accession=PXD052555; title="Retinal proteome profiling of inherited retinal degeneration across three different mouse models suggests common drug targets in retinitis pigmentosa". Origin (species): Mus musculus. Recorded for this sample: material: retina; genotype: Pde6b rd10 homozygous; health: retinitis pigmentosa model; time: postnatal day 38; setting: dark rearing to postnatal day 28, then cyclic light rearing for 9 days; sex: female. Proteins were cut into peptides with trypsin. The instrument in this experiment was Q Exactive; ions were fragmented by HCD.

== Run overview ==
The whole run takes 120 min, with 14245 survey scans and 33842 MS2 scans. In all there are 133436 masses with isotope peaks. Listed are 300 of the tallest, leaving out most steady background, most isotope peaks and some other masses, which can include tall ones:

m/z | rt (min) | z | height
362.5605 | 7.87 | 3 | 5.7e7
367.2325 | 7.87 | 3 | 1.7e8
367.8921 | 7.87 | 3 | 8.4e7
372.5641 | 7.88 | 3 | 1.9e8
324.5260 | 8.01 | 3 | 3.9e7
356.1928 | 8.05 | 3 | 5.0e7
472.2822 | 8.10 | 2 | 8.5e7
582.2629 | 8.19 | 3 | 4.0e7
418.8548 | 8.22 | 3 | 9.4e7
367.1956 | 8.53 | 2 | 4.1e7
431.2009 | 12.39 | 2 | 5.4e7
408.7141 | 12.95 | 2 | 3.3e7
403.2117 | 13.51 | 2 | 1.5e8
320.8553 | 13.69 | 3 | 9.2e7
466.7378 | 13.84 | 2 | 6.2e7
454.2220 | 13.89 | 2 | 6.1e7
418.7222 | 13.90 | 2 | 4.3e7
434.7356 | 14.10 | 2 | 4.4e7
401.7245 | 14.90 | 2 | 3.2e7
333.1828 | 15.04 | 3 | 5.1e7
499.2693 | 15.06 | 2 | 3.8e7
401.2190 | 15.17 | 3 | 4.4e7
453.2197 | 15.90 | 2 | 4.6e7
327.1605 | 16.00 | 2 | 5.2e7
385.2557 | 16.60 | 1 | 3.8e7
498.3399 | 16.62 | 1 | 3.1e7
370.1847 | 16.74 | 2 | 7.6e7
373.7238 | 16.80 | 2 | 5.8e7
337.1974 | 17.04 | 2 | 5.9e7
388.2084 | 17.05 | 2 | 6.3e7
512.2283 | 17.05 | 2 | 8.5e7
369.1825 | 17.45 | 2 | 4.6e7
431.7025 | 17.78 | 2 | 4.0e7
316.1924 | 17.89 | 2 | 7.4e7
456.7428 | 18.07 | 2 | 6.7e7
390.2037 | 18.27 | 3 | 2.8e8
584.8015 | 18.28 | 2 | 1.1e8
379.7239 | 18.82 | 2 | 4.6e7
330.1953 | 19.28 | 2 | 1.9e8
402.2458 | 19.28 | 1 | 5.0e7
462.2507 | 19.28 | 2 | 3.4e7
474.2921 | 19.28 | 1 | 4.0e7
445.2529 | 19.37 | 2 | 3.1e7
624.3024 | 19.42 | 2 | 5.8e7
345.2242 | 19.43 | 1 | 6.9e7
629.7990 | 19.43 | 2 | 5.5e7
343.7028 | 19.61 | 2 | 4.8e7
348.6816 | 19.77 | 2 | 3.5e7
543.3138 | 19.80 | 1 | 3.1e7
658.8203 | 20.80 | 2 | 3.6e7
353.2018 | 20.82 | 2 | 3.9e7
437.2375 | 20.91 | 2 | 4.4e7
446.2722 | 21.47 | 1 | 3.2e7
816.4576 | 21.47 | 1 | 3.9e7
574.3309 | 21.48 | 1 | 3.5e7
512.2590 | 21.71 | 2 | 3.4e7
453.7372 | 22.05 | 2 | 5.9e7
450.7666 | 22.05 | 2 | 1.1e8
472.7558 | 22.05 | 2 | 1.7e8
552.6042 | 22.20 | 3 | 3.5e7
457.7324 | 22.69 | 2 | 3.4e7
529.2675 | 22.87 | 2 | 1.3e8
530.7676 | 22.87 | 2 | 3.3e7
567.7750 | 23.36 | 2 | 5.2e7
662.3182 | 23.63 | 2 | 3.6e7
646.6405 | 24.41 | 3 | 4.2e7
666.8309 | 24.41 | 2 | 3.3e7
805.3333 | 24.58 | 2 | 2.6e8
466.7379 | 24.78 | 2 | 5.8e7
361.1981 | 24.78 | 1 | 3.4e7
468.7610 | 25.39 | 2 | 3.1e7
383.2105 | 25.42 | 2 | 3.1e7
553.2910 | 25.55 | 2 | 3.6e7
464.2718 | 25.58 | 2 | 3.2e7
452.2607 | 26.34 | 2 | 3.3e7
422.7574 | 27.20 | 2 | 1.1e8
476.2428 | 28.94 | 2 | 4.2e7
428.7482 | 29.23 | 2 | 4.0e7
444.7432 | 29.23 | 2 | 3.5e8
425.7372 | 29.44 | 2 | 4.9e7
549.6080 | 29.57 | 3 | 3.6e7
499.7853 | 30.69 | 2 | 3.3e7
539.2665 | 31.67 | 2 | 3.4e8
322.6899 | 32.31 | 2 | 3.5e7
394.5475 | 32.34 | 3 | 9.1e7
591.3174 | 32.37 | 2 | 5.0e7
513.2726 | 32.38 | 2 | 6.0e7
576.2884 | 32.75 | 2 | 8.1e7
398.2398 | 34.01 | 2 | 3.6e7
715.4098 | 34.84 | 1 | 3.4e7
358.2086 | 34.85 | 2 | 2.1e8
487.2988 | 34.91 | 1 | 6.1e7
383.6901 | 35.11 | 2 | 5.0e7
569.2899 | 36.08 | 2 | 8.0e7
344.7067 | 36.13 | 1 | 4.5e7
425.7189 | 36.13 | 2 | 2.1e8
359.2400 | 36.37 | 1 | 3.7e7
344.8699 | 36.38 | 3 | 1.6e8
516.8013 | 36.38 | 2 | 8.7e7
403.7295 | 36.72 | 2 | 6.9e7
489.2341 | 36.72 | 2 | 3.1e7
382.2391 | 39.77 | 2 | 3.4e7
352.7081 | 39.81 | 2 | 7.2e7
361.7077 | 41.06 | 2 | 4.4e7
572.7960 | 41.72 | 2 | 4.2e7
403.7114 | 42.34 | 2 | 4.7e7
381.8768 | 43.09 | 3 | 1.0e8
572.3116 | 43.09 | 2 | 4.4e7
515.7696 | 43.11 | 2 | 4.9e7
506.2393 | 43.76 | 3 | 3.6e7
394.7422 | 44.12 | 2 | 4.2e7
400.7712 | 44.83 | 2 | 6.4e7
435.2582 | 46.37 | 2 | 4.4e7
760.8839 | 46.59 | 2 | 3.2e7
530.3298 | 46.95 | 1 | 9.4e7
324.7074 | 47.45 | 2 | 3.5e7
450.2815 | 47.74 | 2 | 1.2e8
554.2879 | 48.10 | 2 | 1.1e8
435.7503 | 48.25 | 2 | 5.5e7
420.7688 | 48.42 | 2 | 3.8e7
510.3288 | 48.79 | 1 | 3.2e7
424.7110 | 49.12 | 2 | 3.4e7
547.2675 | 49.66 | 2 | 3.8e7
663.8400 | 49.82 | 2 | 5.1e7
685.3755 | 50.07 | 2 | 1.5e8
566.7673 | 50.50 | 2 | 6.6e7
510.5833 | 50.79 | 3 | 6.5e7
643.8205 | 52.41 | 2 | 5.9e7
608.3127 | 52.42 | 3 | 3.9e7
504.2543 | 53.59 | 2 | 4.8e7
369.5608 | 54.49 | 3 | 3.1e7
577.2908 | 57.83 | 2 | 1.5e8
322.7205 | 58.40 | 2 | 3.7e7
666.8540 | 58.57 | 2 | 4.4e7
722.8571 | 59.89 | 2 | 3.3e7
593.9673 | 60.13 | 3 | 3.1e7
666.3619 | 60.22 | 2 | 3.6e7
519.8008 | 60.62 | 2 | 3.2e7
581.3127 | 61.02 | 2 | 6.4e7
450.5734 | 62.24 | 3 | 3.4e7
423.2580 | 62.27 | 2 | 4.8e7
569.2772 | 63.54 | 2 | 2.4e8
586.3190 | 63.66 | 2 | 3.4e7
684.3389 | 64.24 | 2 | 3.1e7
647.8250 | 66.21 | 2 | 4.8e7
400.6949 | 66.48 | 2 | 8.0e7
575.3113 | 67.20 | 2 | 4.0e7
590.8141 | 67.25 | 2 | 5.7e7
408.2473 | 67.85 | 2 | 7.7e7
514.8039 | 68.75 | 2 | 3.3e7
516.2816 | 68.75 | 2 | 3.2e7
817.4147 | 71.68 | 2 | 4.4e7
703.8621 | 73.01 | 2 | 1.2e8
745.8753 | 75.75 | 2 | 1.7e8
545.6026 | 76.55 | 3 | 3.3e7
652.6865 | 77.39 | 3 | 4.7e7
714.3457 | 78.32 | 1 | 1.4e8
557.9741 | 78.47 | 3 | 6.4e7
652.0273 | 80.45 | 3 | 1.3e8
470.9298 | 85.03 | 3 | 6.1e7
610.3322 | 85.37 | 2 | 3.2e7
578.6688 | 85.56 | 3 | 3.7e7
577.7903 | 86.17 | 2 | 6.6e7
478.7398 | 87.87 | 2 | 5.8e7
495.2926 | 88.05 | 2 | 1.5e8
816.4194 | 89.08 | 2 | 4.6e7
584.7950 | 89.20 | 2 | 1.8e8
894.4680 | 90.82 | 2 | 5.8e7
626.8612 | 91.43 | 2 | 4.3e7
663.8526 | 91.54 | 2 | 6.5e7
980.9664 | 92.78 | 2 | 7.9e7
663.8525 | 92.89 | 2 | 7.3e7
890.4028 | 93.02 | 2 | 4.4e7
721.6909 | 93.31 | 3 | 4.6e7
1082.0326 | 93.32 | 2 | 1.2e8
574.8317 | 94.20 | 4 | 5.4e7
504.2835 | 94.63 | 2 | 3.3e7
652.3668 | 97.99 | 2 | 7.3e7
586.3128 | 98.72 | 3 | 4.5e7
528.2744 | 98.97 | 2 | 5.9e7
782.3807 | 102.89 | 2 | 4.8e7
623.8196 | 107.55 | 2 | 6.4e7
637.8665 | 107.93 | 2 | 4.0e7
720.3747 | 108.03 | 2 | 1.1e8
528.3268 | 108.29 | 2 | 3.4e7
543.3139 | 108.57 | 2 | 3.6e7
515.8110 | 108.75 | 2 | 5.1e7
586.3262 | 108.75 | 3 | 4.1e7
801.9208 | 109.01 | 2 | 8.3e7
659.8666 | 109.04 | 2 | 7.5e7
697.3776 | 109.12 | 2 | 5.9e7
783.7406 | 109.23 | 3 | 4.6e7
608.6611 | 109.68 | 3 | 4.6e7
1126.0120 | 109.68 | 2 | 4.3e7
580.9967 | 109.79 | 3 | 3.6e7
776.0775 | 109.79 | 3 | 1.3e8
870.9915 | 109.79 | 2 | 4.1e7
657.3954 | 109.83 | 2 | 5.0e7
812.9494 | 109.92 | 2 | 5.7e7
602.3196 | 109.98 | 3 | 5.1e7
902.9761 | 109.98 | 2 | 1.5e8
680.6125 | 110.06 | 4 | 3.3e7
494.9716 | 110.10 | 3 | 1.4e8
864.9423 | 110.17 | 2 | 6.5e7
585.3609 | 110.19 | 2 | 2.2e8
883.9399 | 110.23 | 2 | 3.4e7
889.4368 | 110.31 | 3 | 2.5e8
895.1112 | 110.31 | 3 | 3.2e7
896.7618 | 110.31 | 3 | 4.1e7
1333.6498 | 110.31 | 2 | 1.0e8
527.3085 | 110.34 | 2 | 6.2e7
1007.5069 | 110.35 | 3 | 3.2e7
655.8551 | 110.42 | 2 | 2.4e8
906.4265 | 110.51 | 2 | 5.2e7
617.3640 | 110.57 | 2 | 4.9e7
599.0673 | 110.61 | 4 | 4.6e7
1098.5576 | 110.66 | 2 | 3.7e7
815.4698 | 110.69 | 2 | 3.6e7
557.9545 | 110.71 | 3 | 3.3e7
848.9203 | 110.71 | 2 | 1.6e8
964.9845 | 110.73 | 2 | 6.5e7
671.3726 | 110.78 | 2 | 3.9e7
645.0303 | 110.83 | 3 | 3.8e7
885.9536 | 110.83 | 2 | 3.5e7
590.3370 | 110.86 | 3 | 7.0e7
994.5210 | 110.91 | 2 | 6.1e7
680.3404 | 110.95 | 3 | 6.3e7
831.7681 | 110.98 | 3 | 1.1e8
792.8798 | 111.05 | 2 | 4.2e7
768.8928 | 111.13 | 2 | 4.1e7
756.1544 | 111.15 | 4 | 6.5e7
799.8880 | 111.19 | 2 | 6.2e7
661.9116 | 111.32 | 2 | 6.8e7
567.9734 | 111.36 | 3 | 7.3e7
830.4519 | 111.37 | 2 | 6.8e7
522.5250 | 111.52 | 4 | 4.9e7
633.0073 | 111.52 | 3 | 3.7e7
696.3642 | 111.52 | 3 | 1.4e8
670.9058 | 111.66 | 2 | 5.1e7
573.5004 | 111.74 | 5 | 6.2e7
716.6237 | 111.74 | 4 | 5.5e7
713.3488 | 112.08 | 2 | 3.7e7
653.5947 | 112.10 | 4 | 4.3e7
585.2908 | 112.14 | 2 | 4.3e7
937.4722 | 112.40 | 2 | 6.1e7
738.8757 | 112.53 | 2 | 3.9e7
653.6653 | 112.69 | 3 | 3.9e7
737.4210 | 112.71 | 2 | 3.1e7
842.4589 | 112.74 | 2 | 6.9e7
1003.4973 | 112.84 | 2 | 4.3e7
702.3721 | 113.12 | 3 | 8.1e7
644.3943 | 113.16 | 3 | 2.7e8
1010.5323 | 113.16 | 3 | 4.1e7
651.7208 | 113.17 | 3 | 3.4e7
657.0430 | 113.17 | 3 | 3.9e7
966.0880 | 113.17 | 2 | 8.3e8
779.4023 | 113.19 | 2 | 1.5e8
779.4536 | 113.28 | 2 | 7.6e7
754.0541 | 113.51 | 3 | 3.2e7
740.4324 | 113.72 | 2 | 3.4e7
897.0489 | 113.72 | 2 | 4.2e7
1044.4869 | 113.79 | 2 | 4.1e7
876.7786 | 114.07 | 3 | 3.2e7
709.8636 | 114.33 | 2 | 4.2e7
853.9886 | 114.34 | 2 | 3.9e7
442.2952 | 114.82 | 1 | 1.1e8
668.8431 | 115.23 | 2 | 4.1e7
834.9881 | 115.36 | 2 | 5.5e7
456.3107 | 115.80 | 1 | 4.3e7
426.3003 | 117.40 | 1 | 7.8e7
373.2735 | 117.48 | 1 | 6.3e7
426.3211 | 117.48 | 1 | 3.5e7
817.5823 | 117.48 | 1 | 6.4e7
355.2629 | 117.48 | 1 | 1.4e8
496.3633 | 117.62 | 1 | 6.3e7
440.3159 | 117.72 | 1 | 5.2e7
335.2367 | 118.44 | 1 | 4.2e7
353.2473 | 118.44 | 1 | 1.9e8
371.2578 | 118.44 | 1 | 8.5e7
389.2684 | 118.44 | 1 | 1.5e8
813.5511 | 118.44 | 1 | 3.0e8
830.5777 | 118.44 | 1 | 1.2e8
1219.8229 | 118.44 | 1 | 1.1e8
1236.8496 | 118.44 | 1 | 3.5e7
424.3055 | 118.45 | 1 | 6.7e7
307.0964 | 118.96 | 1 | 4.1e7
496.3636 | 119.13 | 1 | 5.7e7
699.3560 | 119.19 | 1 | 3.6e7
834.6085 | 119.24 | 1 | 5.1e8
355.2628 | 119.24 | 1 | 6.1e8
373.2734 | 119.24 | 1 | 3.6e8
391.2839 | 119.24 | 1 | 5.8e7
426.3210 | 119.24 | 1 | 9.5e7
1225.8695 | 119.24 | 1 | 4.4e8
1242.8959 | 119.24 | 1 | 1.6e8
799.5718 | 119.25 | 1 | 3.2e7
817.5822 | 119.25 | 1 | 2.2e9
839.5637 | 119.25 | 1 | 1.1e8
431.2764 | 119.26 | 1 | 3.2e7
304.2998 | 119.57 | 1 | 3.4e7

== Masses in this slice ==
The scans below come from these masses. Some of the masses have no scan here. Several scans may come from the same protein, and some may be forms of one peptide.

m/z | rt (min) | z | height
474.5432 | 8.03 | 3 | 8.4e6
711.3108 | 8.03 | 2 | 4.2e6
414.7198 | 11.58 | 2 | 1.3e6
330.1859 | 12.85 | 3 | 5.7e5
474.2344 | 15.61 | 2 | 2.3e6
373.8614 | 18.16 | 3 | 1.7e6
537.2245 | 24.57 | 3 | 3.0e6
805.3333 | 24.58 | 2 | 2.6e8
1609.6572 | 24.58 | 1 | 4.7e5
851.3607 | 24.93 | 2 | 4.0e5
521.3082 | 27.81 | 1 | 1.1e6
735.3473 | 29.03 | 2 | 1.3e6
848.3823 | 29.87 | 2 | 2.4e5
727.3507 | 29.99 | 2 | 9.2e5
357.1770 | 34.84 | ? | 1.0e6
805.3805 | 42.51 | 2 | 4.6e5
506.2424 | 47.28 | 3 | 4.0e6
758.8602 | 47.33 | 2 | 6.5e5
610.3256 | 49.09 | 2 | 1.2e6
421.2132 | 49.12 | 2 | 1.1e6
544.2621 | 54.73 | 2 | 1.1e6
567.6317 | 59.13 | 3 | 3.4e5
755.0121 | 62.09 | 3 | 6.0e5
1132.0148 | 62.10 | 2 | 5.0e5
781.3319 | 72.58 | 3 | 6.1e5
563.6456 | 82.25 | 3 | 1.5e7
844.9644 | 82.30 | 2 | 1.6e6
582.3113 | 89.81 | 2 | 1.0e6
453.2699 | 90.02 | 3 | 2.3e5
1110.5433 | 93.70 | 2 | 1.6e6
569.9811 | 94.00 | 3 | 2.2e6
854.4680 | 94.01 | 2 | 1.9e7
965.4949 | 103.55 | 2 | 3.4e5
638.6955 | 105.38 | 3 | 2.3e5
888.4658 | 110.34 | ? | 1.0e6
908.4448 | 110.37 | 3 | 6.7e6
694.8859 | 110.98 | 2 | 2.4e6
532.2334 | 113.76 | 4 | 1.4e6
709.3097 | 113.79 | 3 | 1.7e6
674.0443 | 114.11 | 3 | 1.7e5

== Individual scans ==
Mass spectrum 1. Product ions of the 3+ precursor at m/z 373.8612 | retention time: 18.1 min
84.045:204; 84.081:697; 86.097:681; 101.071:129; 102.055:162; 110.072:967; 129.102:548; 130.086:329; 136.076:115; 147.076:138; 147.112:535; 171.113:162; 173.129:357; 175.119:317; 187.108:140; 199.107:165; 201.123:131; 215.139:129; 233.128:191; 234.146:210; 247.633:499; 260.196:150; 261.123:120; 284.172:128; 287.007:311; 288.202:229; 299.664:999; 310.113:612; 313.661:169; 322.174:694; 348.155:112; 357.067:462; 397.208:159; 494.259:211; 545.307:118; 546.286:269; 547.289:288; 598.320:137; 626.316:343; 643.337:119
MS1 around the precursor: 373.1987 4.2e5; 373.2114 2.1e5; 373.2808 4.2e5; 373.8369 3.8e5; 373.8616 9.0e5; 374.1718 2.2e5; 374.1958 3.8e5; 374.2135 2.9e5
Shortlist:
1) ANRFHPYSK	99%
Source protein: Myelin expression factor 2 (Myef2, Q8C854)
Peak annotations: 84.081 [imm. K-NH3], 110.072 [imm. H], 129.102 [y1-H2O], 130.086 [y1-NH3], 136.076 [imm. Y], 147.112 [y1], 199.107 [y3++], 234.146 [y2], 247.633 [y4++], 313.661 [b5++], 348.155 [internal PYS], 397.208 [y3], 494.259 [y4], 598.320 [a5], 626.316 [b5]

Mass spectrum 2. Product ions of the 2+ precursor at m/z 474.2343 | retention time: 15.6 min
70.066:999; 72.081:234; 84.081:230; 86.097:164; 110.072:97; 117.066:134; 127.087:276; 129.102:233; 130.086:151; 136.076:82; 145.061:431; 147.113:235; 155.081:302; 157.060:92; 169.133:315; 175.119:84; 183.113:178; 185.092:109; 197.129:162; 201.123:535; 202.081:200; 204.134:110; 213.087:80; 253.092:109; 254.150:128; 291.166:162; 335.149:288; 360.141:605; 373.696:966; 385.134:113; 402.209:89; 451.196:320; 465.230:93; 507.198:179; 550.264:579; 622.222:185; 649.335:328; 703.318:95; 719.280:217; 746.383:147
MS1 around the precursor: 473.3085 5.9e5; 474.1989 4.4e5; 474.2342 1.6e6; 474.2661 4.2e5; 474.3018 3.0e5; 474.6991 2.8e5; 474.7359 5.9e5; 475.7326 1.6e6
Shortlist:
1) SGGPVVC[+57.0215]SGK	99%
Source protein: Serine protease 1 (PRSS1, P00760, Bos taurus), a common contaminant
Peak annotations: 70.066 [imm. P], 72.081 [imm. V], 84.081 [imm. K-NH3], 117.066 [a2], 127.087 [internal GP-CO], 129.102 [y1-H2O], 130.086 [y1-NH3], 145.061 [b2], 147.113 [y1], 155.081 [internal GP], 169.133 [internal PV-CO], 197.129 [internal PV], 202.081 [b3], 204.134 [y2], 254.150 [internal GPV], 291.166 [y3], 373.696 [y7++], 402.209 [y8++], 451.196 [y4], 465.230 [precursor-H2O++], 550.264 [y5], 649.335 [y6], 746.383 [y7]

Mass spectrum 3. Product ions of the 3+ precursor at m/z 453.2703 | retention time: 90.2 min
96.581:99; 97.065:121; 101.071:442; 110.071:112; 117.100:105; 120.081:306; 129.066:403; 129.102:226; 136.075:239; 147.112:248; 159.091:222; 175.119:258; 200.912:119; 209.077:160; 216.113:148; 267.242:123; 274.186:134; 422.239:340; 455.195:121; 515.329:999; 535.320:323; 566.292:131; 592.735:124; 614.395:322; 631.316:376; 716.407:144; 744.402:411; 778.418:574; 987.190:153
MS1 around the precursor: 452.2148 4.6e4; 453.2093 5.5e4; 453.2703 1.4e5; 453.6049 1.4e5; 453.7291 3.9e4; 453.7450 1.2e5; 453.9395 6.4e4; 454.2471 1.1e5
Shortlist:
1) DVRPYIVGAIVR	90%
Source protein: Leucine-rich repeat-containing protein 47 (Lrrc47, Q505F5)
Peak annotations: 101.071 [internal GA-CO], 129.066 [internal GA], 136.075 [imm. Y], 175.119 [y1], 274.186 [y2], 422.239 [b7++], 515.329 [y5], 614.395 [y6], 631.316 [b5], 716.407 [a6], 744.402 [b6]

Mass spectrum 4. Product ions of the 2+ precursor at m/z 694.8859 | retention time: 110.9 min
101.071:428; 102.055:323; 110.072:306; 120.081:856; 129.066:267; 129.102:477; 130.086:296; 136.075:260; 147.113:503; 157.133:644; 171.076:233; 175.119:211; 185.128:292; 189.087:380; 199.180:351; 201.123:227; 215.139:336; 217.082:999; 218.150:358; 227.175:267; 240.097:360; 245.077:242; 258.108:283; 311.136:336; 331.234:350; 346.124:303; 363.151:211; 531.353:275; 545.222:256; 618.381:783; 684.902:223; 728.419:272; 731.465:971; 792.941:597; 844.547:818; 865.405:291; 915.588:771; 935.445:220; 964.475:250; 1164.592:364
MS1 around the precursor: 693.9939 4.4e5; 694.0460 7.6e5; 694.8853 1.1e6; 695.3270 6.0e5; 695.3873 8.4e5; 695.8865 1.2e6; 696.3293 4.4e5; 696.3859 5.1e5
Shortlist:
1) TDEQALLSSILAK	99%
Source protein: Ragulator complex protein LAMTOR1 (Lamtor1, Q9CQ22)
Peak annotations: 101.071 [imm. Q], 102.055 [imm. E], 129.102 [y1-H2O], 130.086 [y1-NH3], 147.113 [y1], 157.133 [internal AL-CO], 185.128 [internal AL], 189.087 [a2], 199.180 [internal LL-CO], 201.123 [y2-NH3], 217.082 [b2], 218.150 [y2], 227.175 [internal LL], 240.097 [internal EQ-H2O], 245.077 [internal DE], 258.108 [internal EQ], 331.234 [y3], 346.124 [b3], 531.353 [y5], 545.222 [b5], 618.381 [y6], 731.465 [y7], 844.547 [y8], 915.588 [y9]

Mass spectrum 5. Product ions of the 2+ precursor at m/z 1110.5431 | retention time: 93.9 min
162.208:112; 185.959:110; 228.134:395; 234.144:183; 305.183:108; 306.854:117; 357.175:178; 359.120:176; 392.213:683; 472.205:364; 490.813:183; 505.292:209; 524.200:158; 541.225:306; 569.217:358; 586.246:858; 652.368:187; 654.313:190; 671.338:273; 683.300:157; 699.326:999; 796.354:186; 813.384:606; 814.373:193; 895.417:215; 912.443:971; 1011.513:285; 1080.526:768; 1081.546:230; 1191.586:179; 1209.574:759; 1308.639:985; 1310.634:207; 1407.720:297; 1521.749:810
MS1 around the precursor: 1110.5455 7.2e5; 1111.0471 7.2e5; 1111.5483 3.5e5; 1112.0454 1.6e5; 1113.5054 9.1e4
Shortlist:
1) [+57.0215]-LGEDNINVVEGNEQFISASK	50%
Source protein: Serine protease 1 (PRSS1, P00760, Bos taurus), a common contaminant, if the peptide is right
Peak annotations: 228.134 [b2], 234.144 [y2], 305.183 [y3], 357.175 [b3], 359.120 [internal EDN], 392.213 [y4], 472.205 [b4], 505.292 [y5], 569.217 [b5-NH3], 586.246 [b5], 652.368 [y6], 671.338 [a6], 699.326 [b6], 796.354 [b7-NH3], 813.384 [b7], 895.417 [b8-NH3], 912.443 [b8], 1011.513 [b9], 1080.526 [y10], 1191.586 [y11-H2O], 1209.574 [y11], 1308.639 [y12], 1407.720 [y13], 1521.749 [y14]

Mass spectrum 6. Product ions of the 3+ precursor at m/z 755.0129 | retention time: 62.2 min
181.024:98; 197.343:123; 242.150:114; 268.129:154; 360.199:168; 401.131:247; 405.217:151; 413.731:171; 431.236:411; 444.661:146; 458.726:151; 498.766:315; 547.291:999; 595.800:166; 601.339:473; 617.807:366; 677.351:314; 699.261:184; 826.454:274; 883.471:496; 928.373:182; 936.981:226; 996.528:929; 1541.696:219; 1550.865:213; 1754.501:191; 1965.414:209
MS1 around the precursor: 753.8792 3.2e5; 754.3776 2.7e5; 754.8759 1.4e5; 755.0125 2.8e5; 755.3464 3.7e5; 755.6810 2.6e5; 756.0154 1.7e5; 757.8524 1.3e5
Shortlist:
1) GEP[+15.9949]GDDGPSGLDGPP[+15.9949]GPQGLAGQR	30%
Source protein: Collagen alpha-1(II) chain (Col2a1, P28481), if the peptide is right
Peak annotations: 242.150 [internal GLA], 268.129 [internal GPP[+15.9949]], 360.199 [y3], 401.131 [internal P[+15.9949]GDD], 405.217 [y8-NH3++], 413.731 [y8++], 431.236 [y4], 498.766 [y10++], 547.291 [y11++], 601.339 [y6], 826.454 [y8], 883.471 [y9], 996.528 [y10]

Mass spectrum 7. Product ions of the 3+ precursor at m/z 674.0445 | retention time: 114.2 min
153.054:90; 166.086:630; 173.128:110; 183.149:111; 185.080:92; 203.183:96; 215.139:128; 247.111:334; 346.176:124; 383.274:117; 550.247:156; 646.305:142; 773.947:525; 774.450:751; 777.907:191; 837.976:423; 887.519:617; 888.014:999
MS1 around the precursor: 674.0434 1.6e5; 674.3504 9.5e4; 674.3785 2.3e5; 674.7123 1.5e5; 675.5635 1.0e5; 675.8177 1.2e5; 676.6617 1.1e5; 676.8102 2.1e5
Shortlist:
1) VM[+15.9949]VQPINLIFRYLQNR	60%
Source protein: Small nuclear ribonucleoprotein E (Snrpe, P62305), if the peptide is right
Peak annotations: 247.111 [b2], 346.176 [b3], 773.947 [y12++], 774.450 [y12++ isotope], 837.976 [y13++], 887.519 [y14++], 888.014 [y14++ isotope]

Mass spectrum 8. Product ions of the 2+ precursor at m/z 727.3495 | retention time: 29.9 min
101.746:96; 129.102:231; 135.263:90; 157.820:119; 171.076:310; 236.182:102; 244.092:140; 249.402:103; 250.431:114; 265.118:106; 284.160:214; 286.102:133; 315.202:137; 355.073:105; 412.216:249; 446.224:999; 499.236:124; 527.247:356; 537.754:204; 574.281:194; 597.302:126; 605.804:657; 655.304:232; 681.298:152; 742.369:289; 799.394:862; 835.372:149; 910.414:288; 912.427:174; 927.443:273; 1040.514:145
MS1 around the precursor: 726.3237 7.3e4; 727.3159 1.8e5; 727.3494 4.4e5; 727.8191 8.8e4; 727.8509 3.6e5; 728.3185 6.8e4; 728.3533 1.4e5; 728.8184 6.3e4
Shortlist:
1) AGDP[+15.9949]GLQGPAGAP[+15.9949]GEK	40%
Source protein: Collagen alpha-1(II) chain (Col2a1, P28481), if the peptide is right
Peak annotations: 129.102 [y1-H2O], 171.076 [internal P[+15.9949]G], 244.092 [b3], 284.160 [internal P[+15.9949]GL], 286.102 [internal GDP[+15.9949]], 412.216 [internal P[+15.9949]GLQ], 446.224 [y4], 527.247 [b6], 574.281 [y6], 605.804 [y13++], 655.304 [b7], 742.369 [y8], 799.394 [y9], 910.414 [y10-NH3], 927.443 [y10]

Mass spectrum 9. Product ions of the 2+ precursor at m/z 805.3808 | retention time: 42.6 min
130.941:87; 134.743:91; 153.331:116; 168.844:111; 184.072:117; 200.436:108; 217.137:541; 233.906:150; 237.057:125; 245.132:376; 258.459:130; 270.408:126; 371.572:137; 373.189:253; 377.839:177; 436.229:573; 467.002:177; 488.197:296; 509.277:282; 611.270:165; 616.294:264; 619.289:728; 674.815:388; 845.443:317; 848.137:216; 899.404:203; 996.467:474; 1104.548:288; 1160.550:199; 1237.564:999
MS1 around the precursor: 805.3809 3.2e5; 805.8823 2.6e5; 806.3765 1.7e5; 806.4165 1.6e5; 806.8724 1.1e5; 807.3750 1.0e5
Shortlist:
1) MLQPSGPPADKPEEN	90%
Source protein: Splicing factor 3B subunit 5 (Sf3b5, Q923D4)
Peak annotations: 217.137 [a2], 245.132 [b2], 373.189 [b3], 488.197 [y4], 616.294 [y5], 619.289 [y12++], 674.815 [y13-NH3++], 899.404 [y8], 996.467 [y9], 1104.548 [b11-H2O], 1237.564 [y12]

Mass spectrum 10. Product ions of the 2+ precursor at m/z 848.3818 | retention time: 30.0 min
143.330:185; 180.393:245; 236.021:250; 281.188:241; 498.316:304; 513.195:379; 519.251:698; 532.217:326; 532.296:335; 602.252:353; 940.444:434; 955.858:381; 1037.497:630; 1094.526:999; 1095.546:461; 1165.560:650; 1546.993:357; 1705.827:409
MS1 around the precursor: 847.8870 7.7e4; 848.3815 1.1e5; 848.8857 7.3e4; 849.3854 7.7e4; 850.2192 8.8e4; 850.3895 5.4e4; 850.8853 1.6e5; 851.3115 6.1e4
Shortlist:
1) DGETGAAGPP[+15.9949]GPSGPAGER	30%
Source protein: Collagen alpha-1(II) chain (Col2a1, P28481), if the peptide is right
Peak annotations: 513.195 [b6-H2O], 519.251 [y11++], 602.252 [b7], 940.444 [y10], 1037.497 [y11], 1094.526 [y12], 1165.560 [y13]

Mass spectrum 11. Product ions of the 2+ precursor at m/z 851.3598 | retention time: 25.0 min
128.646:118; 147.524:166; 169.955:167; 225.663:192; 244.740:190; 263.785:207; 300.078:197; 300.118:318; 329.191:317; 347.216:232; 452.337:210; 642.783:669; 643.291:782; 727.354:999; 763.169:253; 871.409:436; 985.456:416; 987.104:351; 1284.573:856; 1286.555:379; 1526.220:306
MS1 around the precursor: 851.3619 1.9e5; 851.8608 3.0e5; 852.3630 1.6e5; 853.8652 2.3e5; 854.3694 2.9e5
Shortlist:
1) GESGSP[+15.9949]GENGSP[+15.9949]GPMGPR	35%
Source protein: Collagen alpha-1(II) chain (Col2a1, P28481), if the peptide is right
Peak annotations: 300.118 [internal P[+15.9949]GE], 329.191 [y3], 642.783 [y13++], 727.354 [y7], 871.409 [y9], 985.456 [y10], 1284.573 [y13]

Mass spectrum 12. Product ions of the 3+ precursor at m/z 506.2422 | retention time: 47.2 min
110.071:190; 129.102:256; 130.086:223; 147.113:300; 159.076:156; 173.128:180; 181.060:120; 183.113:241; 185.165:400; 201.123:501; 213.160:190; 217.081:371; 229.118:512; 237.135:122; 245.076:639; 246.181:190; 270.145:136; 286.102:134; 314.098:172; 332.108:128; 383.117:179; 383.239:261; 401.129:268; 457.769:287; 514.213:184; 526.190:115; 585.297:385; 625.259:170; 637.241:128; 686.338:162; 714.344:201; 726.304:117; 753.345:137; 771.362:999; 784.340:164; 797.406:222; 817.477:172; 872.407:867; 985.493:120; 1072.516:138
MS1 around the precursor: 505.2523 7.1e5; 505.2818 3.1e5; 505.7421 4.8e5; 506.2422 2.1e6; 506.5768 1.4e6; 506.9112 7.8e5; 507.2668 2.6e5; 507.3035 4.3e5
Shortlist:
1) IDESSLTGESDHVK	99%
Source protein: Plasma membrane calcium-transporting ATPase 1 (Atp2b1, G5E829) (or a close relative)
Peak annotations: 110.071 [imm. H], 129.102 [y1-H2O], 130.086 [y1-NH3], 147.113 [y1], 159.076 [internal TG], 201.123 [a2], 217.081 [internal ES], 229.118 [b2], 237.135 [internal HV], 245.076 [internal DE], 246.181 [y2], 314.098 [internal DES-H2O], 332.108 [internal DES], 383.239 [y3], 514.213 [b5-H2O], 585.297 [y5], 714.344 [y6], 753.345 [y7-H2O], 771.362 [y7], 872.407 [y8], 985.493 [y9], 1072.516 [y10]

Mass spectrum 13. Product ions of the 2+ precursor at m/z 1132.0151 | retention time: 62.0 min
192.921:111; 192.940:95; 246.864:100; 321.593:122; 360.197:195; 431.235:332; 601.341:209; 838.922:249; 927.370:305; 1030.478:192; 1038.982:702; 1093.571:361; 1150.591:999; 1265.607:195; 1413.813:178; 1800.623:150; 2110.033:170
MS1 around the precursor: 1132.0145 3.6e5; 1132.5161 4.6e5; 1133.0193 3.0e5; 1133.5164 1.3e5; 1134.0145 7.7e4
Shortlist:
1) GEP[+15.9949]GDDGPSGLDGPP[+15.9949]GPQGLAGQR	35%
Source protein: Collagen alpha-1(II) chain (Col2a1, P28481), if the peptide is right
Peak annotations: 360.197 [y3], 431.235 [y4], 601.341 [y6], 838.922 [y18++], 1030.478 [y22-NH3++], 1038.982 [y22++], 1093.571 [y11], 1150.591 [y12], 1265.607 [y13]

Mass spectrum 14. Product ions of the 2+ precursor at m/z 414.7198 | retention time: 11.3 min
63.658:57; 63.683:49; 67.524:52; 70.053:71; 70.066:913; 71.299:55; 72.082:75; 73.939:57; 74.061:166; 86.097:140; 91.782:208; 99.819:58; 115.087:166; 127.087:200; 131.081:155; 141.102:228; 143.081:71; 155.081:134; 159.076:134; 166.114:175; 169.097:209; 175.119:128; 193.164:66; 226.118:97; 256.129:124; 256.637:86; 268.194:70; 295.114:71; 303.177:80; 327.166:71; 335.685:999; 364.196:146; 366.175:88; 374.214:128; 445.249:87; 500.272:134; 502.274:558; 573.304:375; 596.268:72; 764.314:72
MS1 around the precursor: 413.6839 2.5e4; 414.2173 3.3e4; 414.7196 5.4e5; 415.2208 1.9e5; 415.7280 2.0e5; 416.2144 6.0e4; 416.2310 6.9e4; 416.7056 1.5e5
Shortlist:
1) TGPAGAAGAR	99%
Source protein: Collagen alpha-1(II) chain (Col2a1, P28481)
Peak annotations: 70.066 [imm. P], 74.061 [a1], 115.087 [internal AA-CO], 127.087 [internal GP-CO], 131.081 [a2], 141.102 [internal PA-CO], 143.081 [internal AA], 155.081 [internal GP], 159.076 [b2], 169.097 [internal PA], 175.119 [y1], 226.118 [internal GPA], 256.129 [b3], 303.177 [y3], 327.166 [b4], 335.685 [y8++], 364.196 [y9++], 366.175 [b5-H2O], 374.214 [y4], 445.249 [y5], 502.274 [y6], 573.304 [y7]

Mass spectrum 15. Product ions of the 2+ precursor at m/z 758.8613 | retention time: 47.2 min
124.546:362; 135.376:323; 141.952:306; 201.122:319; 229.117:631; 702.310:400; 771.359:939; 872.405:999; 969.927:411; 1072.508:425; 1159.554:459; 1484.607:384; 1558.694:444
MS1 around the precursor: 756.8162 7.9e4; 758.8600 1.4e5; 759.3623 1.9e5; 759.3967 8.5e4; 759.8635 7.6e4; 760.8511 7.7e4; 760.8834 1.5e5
Same neutral mass as scan 12, at another charge and at about the same time. Shared peaks include that scan's b2, y7, y8 and y10.
Shortlist:
1) IDESSLTGESDHVK	90%
Source protein: Plasma membrane calcium-transporting ATPase 1 (Atp2b1, G5E829) (or a close relative)
Peak annotations: 201.122 [a2], 229.117 [b2], 702.310 [y13++], 771.359 [y7], 872.405 [y8], 1072.508 [y10], 1159.554 [y11]

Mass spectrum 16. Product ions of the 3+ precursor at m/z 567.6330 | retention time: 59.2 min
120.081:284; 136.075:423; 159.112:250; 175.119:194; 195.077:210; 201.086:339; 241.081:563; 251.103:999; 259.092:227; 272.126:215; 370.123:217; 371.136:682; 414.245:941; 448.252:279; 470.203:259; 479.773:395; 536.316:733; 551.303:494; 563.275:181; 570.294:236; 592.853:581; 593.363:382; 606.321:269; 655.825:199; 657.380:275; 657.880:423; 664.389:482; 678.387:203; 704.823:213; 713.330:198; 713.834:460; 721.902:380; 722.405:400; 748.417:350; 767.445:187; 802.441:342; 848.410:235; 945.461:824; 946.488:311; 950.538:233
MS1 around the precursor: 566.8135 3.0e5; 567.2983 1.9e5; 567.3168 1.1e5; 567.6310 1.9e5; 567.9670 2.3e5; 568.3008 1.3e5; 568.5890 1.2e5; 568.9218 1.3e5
Shortlist:
1) EEEELLRPVTTTQR	99%
Source protein: Titin (Ttn, A2ASS6)
Peak annotations: 175.119 [y1], 241.081 [b2-H2O], 259.092 [b2], 370.123 [b3-H2O], 479.773 [y8++], 536.316 [y9++], 592.853 [y10++], 606.321 [y5], 657.380 [y11++], 657.880 [y11++ isotope], 721.902 [y12++], 722.405 [y12++ isotope], 802.441 [y7]

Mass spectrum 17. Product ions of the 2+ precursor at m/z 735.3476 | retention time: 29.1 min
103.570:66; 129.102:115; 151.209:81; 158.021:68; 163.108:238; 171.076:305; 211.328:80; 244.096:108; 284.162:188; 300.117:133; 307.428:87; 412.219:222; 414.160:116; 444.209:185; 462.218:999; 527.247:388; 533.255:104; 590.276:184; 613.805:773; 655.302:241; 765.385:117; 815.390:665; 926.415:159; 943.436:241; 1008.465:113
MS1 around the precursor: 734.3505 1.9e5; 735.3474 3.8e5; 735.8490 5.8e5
Shortlist:
1) AGDP[+15.9949]GLQGP[+15.9949]AGAP[+15.9949]GEK	40%
Source protein: Collagen alpha-1(II) chain (Col2a1, P28481), if the peptide is right
Peak annotations: 129.102 [y1-H2O], 171.076 [internal P[+15.9949]G], 244.096 [b3], 284.162 [internal P[+15.9949]GL], 300.117 [internal P[+15.9949]GE], 412.219 [internal P[+15.9949]GLQ], 414.160 [b5], 527.247 [b6], 613.805 [y13++], 655.302 [b7], 815.390 [y9], 926.415 [y10-NH3], 943.436 [y10]

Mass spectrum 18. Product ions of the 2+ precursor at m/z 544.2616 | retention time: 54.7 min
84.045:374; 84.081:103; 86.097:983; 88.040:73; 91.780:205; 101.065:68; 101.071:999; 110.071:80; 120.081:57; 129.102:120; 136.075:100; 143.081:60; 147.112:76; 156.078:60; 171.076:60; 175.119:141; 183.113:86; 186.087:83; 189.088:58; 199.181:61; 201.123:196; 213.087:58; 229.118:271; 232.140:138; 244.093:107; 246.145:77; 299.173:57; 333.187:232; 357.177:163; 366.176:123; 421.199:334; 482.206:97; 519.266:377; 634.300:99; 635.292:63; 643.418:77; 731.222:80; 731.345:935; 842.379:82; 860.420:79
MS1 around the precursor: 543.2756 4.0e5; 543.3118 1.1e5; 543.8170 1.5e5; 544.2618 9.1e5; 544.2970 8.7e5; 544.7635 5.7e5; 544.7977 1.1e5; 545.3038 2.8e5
Shortlist:
1) LDQPDWTGR	99%
Source protein: Adaptin ear-binding coat-associated protein 1 (Necap1, Q9CR95)
Peak annotations: 84.045 [imm. Q-NH3], 86.097 [imm. L/I], 88.040 [imm. D], 101.071 [imm. Q], 175.119 [y1], 201.123 [a2], 213.087 [internal PD], 229.118 [b2], 232.140 [y2], 244.093 [internal DQ], 333.187 [y3], 357.177 [b3], 366.176 [y6++], 421.199 [y7-H2O++], 519.266 [y4], 634.300 [y5], 731.345 [y6], 842.379 [y7-NH3]

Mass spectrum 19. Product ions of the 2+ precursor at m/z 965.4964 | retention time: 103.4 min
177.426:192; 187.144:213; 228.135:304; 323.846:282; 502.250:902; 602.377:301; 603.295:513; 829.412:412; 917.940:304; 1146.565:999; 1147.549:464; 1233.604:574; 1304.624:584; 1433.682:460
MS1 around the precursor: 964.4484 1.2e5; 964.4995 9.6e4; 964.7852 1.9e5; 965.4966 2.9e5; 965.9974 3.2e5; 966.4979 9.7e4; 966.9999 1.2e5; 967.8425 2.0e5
Shortlist:
1) VGVQLEASPDFLATPEEK	90%
Source protein: Alpha-2-macroglobulin-P (A2m, Q6GQT1)
Peak annotations: 228.135 [internal VQ], 502.250 [y4], 603.295 [y5], 829.412 [y15-NH3++], 1146.565 [y10], 1233.604 [y11], 1304.624 [y12], 1433.682 [y13]

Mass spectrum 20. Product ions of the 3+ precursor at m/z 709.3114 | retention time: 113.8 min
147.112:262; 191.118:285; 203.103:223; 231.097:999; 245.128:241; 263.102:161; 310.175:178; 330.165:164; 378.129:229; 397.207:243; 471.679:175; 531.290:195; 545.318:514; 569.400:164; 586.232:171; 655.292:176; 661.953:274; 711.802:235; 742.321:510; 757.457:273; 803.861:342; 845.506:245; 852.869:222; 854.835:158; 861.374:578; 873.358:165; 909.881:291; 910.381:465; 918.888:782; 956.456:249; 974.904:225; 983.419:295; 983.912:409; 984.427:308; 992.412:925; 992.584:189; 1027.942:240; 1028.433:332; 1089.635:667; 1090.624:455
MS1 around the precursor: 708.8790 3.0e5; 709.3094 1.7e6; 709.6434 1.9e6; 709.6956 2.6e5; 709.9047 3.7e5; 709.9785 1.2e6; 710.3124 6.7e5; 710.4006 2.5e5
Shortlist:
1) AAFDDAIAELDTLSEESYK and a potassium ion in place of a proton (+37.956 Da), position not fixed by the fragments	90%
Source protein: 14-3-3 protein epsilon (Ywhae, P62259)
Peak annotations: 147.112 [y1], 263.102 [internal FD], 310.175 [y2], 330.165 [internal LDT], 378.129 [internal FDD], 397.207 [y3], 655.292 [y5], 661.953 [y17+++], 711.802 [y12++], 742.321 [y6], 803.861 [y14++], 852.869 [y15-NH3++], 861.374 [y15++], 909.881 [y16-H2O++], 910.381 [y16-NH3++], 918.888 [y16++], 956.456 [y8], 983.419 [y17-H2O++], 983.912 [y17-NH3++], 992.412 [y17++], 1027.942 [y18++]

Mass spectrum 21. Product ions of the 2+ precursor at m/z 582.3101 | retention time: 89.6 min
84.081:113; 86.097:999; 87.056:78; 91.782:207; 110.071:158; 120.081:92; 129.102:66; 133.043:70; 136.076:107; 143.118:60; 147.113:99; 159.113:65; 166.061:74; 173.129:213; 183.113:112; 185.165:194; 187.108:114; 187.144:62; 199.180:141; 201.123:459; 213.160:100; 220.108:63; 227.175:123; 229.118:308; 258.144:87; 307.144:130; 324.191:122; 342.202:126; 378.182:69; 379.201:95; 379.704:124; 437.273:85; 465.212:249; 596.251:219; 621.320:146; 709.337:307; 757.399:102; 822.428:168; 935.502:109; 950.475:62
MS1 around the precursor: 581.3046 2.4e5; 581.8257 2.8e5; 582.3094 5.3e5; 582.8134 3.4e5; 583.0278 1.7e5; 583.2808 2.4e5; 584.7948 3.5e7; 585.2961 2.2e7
Shortlist:
1) EVLLLMSAC[+57.0215]K	99%
Source protein: Isoform 2 of Synaptoporin (Synpr, Q8BGN8-2) (or a close relative)
Peak annotations: 84.081 [imm. K-NH3], 86.097 [imm. L/I], 129.102 [y1-H2O], 133.043 [imm. C(cam)], 147.113 [y1], 185.165 [internal VL-CO], 199.180 [internal LL-CO], 201.123 [a2], 213.160 [internal VL], 227.175 [internal LL], 229.118 [b2], 307.144 [y2], 324.191 [b3-H2O], 342.202 [b3], 378.182 [y3], 437.273 [b4-H2O], 465.212 [y4], 596.251 [y5], 709.337 [y6], 822.428 [y7], 935.502 [y8]

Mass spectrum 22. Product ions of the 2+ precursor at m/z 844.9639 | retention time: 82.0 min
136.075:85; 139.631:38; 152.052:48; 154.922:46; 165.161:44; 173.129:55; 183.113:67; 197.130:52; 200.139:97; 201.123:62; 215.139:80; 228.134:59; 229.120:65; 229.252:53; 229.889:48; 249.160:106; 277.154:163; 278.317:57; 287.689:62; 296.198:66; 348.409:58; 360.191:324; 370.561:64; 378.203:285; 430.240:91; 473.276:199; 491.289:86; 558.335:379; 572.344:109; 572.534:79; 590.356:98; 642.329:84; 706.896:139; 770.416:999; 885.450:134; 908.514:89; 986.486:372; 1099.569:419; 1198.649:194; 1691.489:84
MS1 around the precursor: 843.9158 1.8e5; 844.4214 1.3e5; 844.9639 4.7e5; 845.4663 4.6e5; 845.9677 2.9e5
Shortlist:
1) LYTLVLTDPDAPSRK	99%
Source protein: Phosphatidylethanolamine-binding protein 1 (Pebp1, P70296)
Peak annotations: 136.075 [imm. Y], 197.130 [internal TL-H2O], 215.139 [internal TL], 249.160 [a2], 277.154 [b2], 360.191 [b3-H2O], 378.203 [b3], 473.276 [b4-H2O], 491.289 [b4], 558.335 [y5], 572.344 [b5-H2O], 590.356 [b5], 706.896 [y13++], 770.416 [y7], 885.450 [y8], 986.486 [y9], 1099.569 [y10], 1198.649 [y11]

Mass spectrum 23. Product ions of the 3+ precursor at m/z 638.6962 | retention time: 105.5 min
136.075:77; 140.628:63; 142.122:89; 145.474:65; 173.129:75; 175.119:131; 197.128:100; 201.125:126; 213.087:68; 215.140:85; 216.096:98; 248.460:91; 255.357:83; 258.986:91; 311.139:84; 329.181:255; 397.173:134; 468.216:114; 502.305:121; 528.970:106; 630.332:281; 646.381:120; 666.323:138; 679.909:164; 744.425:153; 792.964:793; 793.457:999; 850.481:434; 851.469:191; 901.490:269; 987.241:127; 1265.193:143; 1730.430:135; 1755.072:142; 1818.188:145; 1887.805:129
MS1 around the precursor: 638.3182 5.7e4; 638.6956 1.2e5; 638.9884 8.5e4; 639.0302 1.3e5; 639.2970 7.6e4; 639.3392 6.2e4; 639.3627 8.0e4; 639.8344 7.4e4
Shortlist:
1) ITDPEILESRYPVILR	90%
Source protein: 5-oxoprolinase (Oplah, Q8K010)
Peak annotations: 136.075 [imm. Y], 175.119 [y1], 197.128 [b2-H2O], 215.140 [b2], 502.305 [y8++], 679.909 [y11++], 744.425 [y12++], 792.964 [y13++], 850.481 [y14++]

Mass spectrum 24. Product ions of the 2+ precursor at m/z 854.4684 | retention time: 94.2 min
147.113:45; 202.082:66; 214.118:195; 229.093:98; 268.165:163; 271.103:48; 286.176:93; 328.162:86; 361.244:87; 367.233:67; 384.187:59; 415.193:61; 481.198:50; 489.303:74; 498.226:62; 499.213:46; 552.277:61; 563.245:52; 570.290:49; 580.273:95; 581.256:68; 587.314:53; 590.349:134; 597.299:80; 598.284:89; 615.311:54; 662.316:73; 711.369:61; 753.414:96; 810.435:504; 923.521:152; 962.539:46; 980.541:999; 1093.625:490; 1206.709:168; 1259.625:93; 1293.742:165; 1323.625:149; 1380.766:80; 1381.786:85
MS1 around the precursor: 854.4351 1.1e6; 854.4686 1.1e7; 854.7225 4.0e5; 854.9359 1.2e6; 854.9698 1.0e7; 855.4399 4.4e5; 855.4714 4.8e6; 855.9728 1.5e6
Shortlist:
1) VNNSSLIGLGYTQTLK	90%
Source protein: Non-selective voltage-gated ion channel VDAC1 (Vdac1, Q60932)
Peak annotations: 147.113 [y1], 202.082 [internal NS], 214.118 [b2], 229.093 [internal NN], 328.162 [b3], 361.244 [y3], 415.193 [b4], 489.303 [y4], 587.314 [a6], 590.349 [y5], 597.299 [b6-H2O], 598.284 [b6-NH3], 615.311 [b6], 711.369 [b7-NH3], 753.414 [y6], 810.435 [y7], 923.521 [y8], 962.539 [y9-H2O], 980.541 [y9], 1093.625 [y10], 1206.709 [y11], 1293.742 [y12], 1380.766 [y13]

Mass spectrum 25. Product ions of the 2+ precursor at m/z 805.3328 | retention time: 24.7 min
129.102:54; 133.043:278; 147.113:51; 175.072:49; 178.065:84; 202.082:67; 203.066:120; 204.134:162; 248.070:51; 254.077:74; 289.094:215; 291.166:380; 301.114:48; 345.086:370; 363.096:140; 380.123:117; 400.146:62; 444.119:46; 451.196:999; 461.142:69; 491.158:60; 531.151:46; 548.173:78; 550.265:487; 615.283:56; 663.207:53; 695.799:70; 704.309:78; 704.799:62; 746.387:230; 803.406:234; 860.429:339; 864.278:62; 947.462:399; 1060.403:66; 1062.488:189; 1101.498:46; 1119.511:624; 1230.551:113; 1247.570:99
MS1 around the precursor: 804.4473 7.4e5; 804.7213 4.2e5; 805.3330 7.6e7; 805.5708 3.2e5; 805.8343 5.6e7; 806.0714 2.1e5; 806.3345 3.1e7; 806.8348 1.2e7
Compared with scan 2, the neutral mass is about 662.20 Da heavier. The peaks in common include that scan's y1, y2, y3, y4, y5 and y7. Shifted by that mass: scan 2's b3 to 864.278 (b9 here).
Shortlist:
1) DSC[+57.0215]QGDSGGPVVC[+57.0215]SGK	99%
Source protein: Serine protease 1 (PRSS1, P00760, Bos taurus), a common contaminant
Peak annotations: 129.102 [y1-H2O], 133.043 [imm. C(cam)], 147.113 [y1], 175.072 [a2], 202.082 [internal SGG], 203.066 [b2], 204.134 [y2], 248.070 [internal SC[+57.0215]], 289.094 [internal C[+57.0215]Q], 291.166 [y3], 301.114 [internal QGD], 345.086 [b3-H2O], 363.096 [b3], 451.196 [y4], 461.142 [internal C[+57.0215]QGD], 491.158 [b4], 531.151 [b5-NH3], 548.173 [b5], 550.265 [y5], 615.283 [y13-H2O++], 663.207 [b6], 704.309 [y14++], 746.387 [y7], 803.406 [y8], 860.429 [y9], 864.278 [b9], 947.462 [y10], 1060.403 [b11], 1062.488 [y11], 1101.498 [y12-H2O], 1119.511 [y12], 1230.551 [y13-NH3], 1247.570 [y13]

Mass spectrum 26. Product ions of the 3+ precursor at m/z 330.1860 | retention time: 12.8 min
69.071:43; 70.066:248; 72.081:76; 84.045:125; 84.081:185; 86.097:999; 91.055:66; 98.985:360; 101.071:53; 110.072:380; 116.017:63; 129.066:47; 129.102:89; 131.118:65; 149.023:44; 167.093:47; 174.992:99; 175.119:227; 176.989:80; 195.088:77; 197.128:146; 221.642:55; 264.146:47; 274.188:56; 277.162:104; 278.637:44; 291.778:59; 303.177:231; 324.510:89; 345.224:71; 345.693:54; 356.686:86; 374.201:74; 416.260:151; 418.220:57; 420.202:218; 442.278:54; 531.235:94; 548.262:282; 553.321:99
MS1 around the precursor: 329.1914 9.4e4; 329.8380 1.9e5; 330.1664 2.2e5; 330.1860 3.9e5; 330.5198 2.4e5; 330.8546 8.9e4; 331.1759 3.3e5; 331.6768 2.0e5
Shortlist:
1) QLGHHIGAR	99%
Source protein: Nebulin (Neb, A0A571BF58)
Peak annotations: 84.045 [imm. Q-NH3], 86.097 [imm. L/I], 101.071 [a1], 110.072 [imm. H], 129.066 [internal GA], 167.093 [internal GH-CO], 175.119 [y1], 195.088 [internal GH], 277.162 [y5++], 278.637 [b5-NH3++], 303.177 [y3], 324.510 [precursor-NH3+++], 345.693 [y6++], 374.201 [y7++], 416.260 [y4], 418.220 [b4-H2O], 553.321 [y5]

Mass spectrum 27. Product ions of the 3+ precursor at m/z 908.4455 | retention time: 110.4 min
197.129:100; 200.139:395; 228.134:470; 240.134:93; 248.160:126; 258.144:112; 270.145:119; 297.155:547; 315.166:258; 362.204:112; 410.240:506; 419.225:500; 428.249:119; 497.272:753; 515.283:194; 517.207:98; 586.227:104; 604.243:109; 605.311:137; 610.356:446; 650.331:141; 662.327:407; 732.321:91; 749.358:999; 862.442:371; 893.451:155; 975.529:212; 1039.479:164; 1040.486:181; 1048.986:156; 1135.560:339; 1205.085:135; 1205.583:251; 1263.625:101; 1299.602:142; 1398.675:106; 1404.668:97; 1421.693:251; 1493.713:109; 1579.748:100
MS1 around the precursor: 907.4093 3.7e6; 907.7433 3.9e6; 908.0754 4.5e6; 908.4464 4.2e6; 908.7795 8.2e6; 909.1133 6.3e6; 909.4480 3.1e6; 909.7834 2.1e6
Shortlist:
1) [+57.0215]-VASISLPTSC[+57.0215]ASAGTQC[+57.0215]LISGWGNTK	75%
Source protein: Serine protease 1 (PRSS1, P00760, Bos taurus), a common contaminant, if the peptide is right
Peak annotations: 200.139 [a2], 228.134 [b2], 240.134 [internal ISG-H2O], 248.160 [y2], 258.144 [internal ISG], 297.155 [b3-H2O], 315.166 [b3], 362.204 [y3], 410.240 [b4-H2O], 419.225 [y4], 428.249 [b4], 497.272 [b5-H2O], 515.283 [b5], 517.207 [internal PTSC[+57.0215]A], 604.243 [internal PTSC[+57.0215]AS], 605.311 [y5], 610.356 [b6-H2O], 662.327 [y6], 749.358 [y7], 862.442 [y8], 975.529 [y9], 1039.479 [y20-H2O++], 1135.560 [y10], 1205.085 [y23++], 1205.583 [y23++ isotope], 1263.625 [y11], 1404.668 [y13-NH3], 1421.693 [y13], 1579.748 [y15]

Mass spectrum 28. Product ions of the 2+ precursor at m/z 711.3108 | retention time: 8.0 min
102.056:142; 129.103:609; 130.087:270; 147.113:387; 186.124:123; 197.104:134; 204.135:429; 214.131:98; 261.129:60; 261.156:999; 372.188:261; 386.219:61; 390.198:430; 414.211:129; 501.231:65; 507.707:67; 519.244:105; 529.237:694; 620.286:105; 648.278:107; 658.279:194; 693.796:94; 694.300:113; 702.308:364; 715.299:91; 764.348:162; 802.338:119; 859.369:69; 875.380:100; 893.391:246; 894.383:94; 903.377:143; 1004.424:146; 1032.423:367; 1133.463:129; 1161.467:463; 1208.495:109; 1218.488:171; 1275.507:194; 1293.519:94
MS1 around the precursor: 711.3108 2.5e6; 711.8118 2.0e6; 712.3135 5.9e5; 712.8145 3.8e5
Shortlist:
1) GRAEDEGSTEEGGK	99%
Source protein: Transcription elongation factor A protein-like 5 (Tceal5, Q8CCT4)
Peak annotations: 102.056 [imm. E], 129.103 [y1-H2O], 130.087 [y1-NH3], 147.113 [y1], 186.124 [y2-H2O], 197.104 [b2-NH3], 204.135 [y2], 214.131 [b2], 261.156 [y3], 372.188 [y4-H2O], 390.198 [y4], 414.211 [b4], 501.231 [y5-H2O], 507.707 [b10-H2O++], 519.244 [y5], 529.237 [b5], 620.286 [y6], 658.279 [b6], 702.308 [precursor-H2O++], 715.299 [b7], 764.348 [y8], 802.338 [b8], 875.380 [y9-H2O], 893.391 [y9], 903.377 [b9], 1004.424 [a10], 1032.423 [b10], 1161.467 [b11], 1208.495 [y12], 1218.488 [b12], 1275.507 [b13]

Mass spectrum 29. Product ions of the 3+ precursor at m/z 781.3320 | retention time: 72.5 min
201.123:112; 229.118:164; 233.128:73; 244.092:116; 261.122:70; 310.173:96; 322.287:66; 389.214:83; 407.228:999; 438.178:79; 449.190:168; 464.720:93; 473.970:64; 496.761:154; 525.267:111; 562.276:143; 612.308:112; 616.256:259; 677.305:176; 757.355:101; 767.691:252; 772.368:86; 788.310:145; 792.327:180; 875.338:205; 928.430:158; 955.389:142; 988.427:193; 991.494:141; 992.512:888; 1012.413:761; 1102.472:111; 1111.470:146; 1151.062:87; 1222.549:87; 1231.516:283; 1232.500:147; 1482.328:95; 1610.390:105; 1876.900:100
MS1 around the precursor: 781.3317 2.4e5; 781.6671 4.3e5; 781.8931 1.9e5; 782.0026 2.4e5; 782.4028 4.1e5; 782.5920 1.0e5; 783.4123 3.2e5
Shortlist:
1) REDEEESLNEVGYDDIGGC[+57.0215]R	99%
Source protein: Transitional endoplasmic reticulum ATPase (Vcp, Q01853)
Peak annotations: 438.178 [b7++], 449.190 [y4], 562.276 [y5], 616.256 [b10++], 677.305 [y6], 788.310 [b6], 792.327 [y7], 875.338 [b7], 955.389 [y8], 988.427 [b8], 1012.413 [y9], 1102.472 [b9], 1111.470 [y10], 1231.516 [b10]

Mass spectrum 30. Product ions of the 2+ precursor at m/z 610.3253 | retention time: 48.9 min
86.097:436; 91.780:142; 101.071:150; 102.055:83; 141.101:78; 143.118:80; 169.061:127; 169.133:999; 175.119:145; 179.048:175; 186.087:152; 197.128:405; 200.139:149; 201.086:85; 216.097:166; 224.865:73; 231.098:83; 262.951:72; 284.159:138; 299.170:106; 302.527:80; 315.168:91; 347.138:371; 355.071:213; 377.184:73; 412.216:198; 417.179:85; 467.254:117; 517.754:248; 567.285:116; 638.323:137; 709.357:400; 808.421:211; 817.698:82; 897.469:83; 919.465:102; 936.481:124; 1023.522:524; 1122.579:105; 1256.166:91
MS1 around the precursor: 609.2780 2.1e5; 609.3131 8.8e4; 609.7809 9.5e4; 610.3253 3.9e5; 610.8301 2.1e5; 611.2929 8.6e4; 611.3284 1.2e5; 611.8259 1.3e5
Shortlist:
1) PVSQVASAGTFR	98%
Source protein: Isoform 2 of Synaptoporin (Synpr, Q8BGN8-2)
Peak annotations: 101.071 [imm. Q], 169.133 [a2], 175.119 [y1], 197.128 [b2], 216.097 [internal SQ], 284.159 [b3], 299.170 [internal QVA], 412.216 [b4], 638.323 [y6], 709.357 [y7], 808.421 [y8], 919.465 [y9-NH3], 936.481 [y9], 1023.522 [y10], 1122.579 [y11]

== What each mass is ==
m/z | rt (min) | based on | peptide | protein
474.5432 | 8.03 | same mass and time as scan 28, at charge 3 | GRAEDEGSTEEGGK | Tceal5
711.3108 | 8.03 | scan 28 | GRAEDEGSTEEGGK | Tceal5
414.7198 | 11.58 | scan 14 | TGPAGAAGAR | Col2a1
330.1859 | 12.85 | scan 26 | QLGHHIGAR | Neb
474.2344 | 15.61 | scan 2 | SGGPVVC[+57.0215]SGK | PRSS1 of Bos taurus, a contaminant
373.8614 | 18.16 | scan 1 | ANRFHPYSK | Myef2
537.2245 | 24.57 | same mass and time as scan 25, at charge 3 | DSC[+57.0215]QGDSGGPVVC[+57.0215]SGK | PRSS1 of Bos taurus, a contaminant
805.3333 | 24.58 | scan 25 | DSC[+57.0215]QGDSGGPVVC[+57.0215]SGK | PRSS1 of Bos taurus, a contaminant
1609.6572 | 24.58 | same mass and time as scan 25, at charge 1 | DSC[+57.0215]QGDSGGPVVC[+57.0215]SGK | PRSS1 of Bos taurus, a contaminant
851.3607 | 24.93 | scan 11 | GESGSP[+15.9949]GENGSP[+15.9949]GPMGPR (only a guess) | Col2a1, if the peptide is right
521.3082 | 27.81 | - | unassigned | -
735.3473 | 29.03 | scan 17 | AGDP[+15.9949]GLQGP[+15.9949]AGAP[+15.9949]GEK (only a guess) | Col2a1, if the peptide is right
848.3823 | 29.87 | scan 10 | DGETGAAGPP[+15.9949]GPSGPAGER (only a guess) | Col2a1, if the peptide is right
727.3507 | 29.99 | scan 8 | AGDP[+15.9949]GLQGPAGAP[+15.9949]GEK (only a guess) | Col2a1, if the peptide is right
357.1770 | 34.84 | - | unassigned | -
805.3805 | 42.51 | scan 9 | MLQPSGPPADKPEEN | Sf3b5
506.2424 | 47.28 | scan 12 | IDESSLTGESDHVK | Atp2b1 (or a close relative)
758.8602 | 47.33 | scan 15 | IDESSLTGESDHVK | Atp2b1 (or a close relative)
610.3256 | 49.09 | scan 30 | PVSQVASAGTFR | Synpr
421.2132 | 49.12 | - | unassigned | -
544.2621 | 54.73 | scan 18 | LDQPDWTGR | Necap1
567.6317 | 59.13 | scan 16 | EEEELLRPVTTTQR | Ttn
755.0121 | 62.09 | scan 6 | GEP[+15.9949]GDDGPSGLDGPP[+15.9949]GPQGLAGQR (only a guess) | Col2a1, if the peptide is right
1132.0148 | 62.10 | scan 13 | GEP[+15.9949]GDDGPSGLDGPP[+15.9949]GPQGLAGQR (only a guess) | Col2a1, if the peptide is right
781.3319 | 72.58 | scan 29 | REDEEESLNEVGYDDIGGC[+57.0215]R | Vcp
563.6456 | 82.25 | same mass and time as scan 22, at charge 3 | LYTLVLTDPDAPSRK | Pebp1
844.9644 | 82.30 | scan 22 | LYTLVLTDPDAPSRK | Pebp1
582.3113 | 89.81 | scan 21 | EVLLLMSAC[+57.0215]K | Synpr (or a close relative)
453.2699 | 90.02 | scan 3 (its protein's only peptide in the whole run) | DVRPYIVGAIVR | Lrrc47 (rests on one peptide)
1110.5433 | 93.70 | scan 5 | [+57.0215]-LGEDNINVVEGNEQFISASK (uncertain) | PRSS1 of Bos taurus, a contaminant, if the peptide is right
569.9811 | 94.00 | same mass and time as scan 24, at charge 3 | VNNSSLIGLGYTQTLK | Vdac1
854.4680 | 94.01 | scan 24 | VNNSSLIGLGYTQTLK | Vdac1
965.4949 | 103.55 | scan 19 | VGVQLEASPDFLATPEEK | A2m
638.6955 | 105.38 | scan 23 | ITDPEILESRYPVILR | Oplah
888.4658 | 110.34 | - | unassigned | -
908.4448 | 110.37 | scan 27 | [+57.0215]-VASISLPTSC[+57.0215]ASAGTQC[+57.0215]LISGWGNTK (uncertain) | PRSS1 of Bos taurus, a contaminant, if the peptide is right
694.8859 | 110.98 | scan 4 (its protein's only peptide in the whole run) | TDEQALLSSILAK | Lamtor1 (rests on one peptide)
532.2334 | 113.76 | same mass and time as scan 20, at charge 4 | AAFDDAIAELDTLSEESYK with a potassium ion in place of a proton (+37.956 Da); the site is not settled | Ywhae
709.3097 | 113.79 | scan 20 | AAFDDAIAELDTLSEESYK + a potassium ion in place of a proton (+37.956 Da) (site open) | Ywhae
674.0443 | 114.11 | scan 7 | VM[+15.9949]VQPINLIFRYLQNR (uncertain) | Snrpe, if the peptide is right

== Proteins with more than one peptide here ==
- Scans 2 and 25: 2 peptides of Serine protease 1 (PRSS1, P00760, Bos taurus), a common contaminant. These scans cover residues 194-209 of its 246 residues. Scans 5 and 27 may belong here too.
- Scans 21 and 30: 2 peptides of Isoform 2 of Synaptoporin (Synpr, Q8BGN8-2). These scans cover residues 3-14 and 170-179 of its 285 residues. 1 of the peptides could also come from a close relative.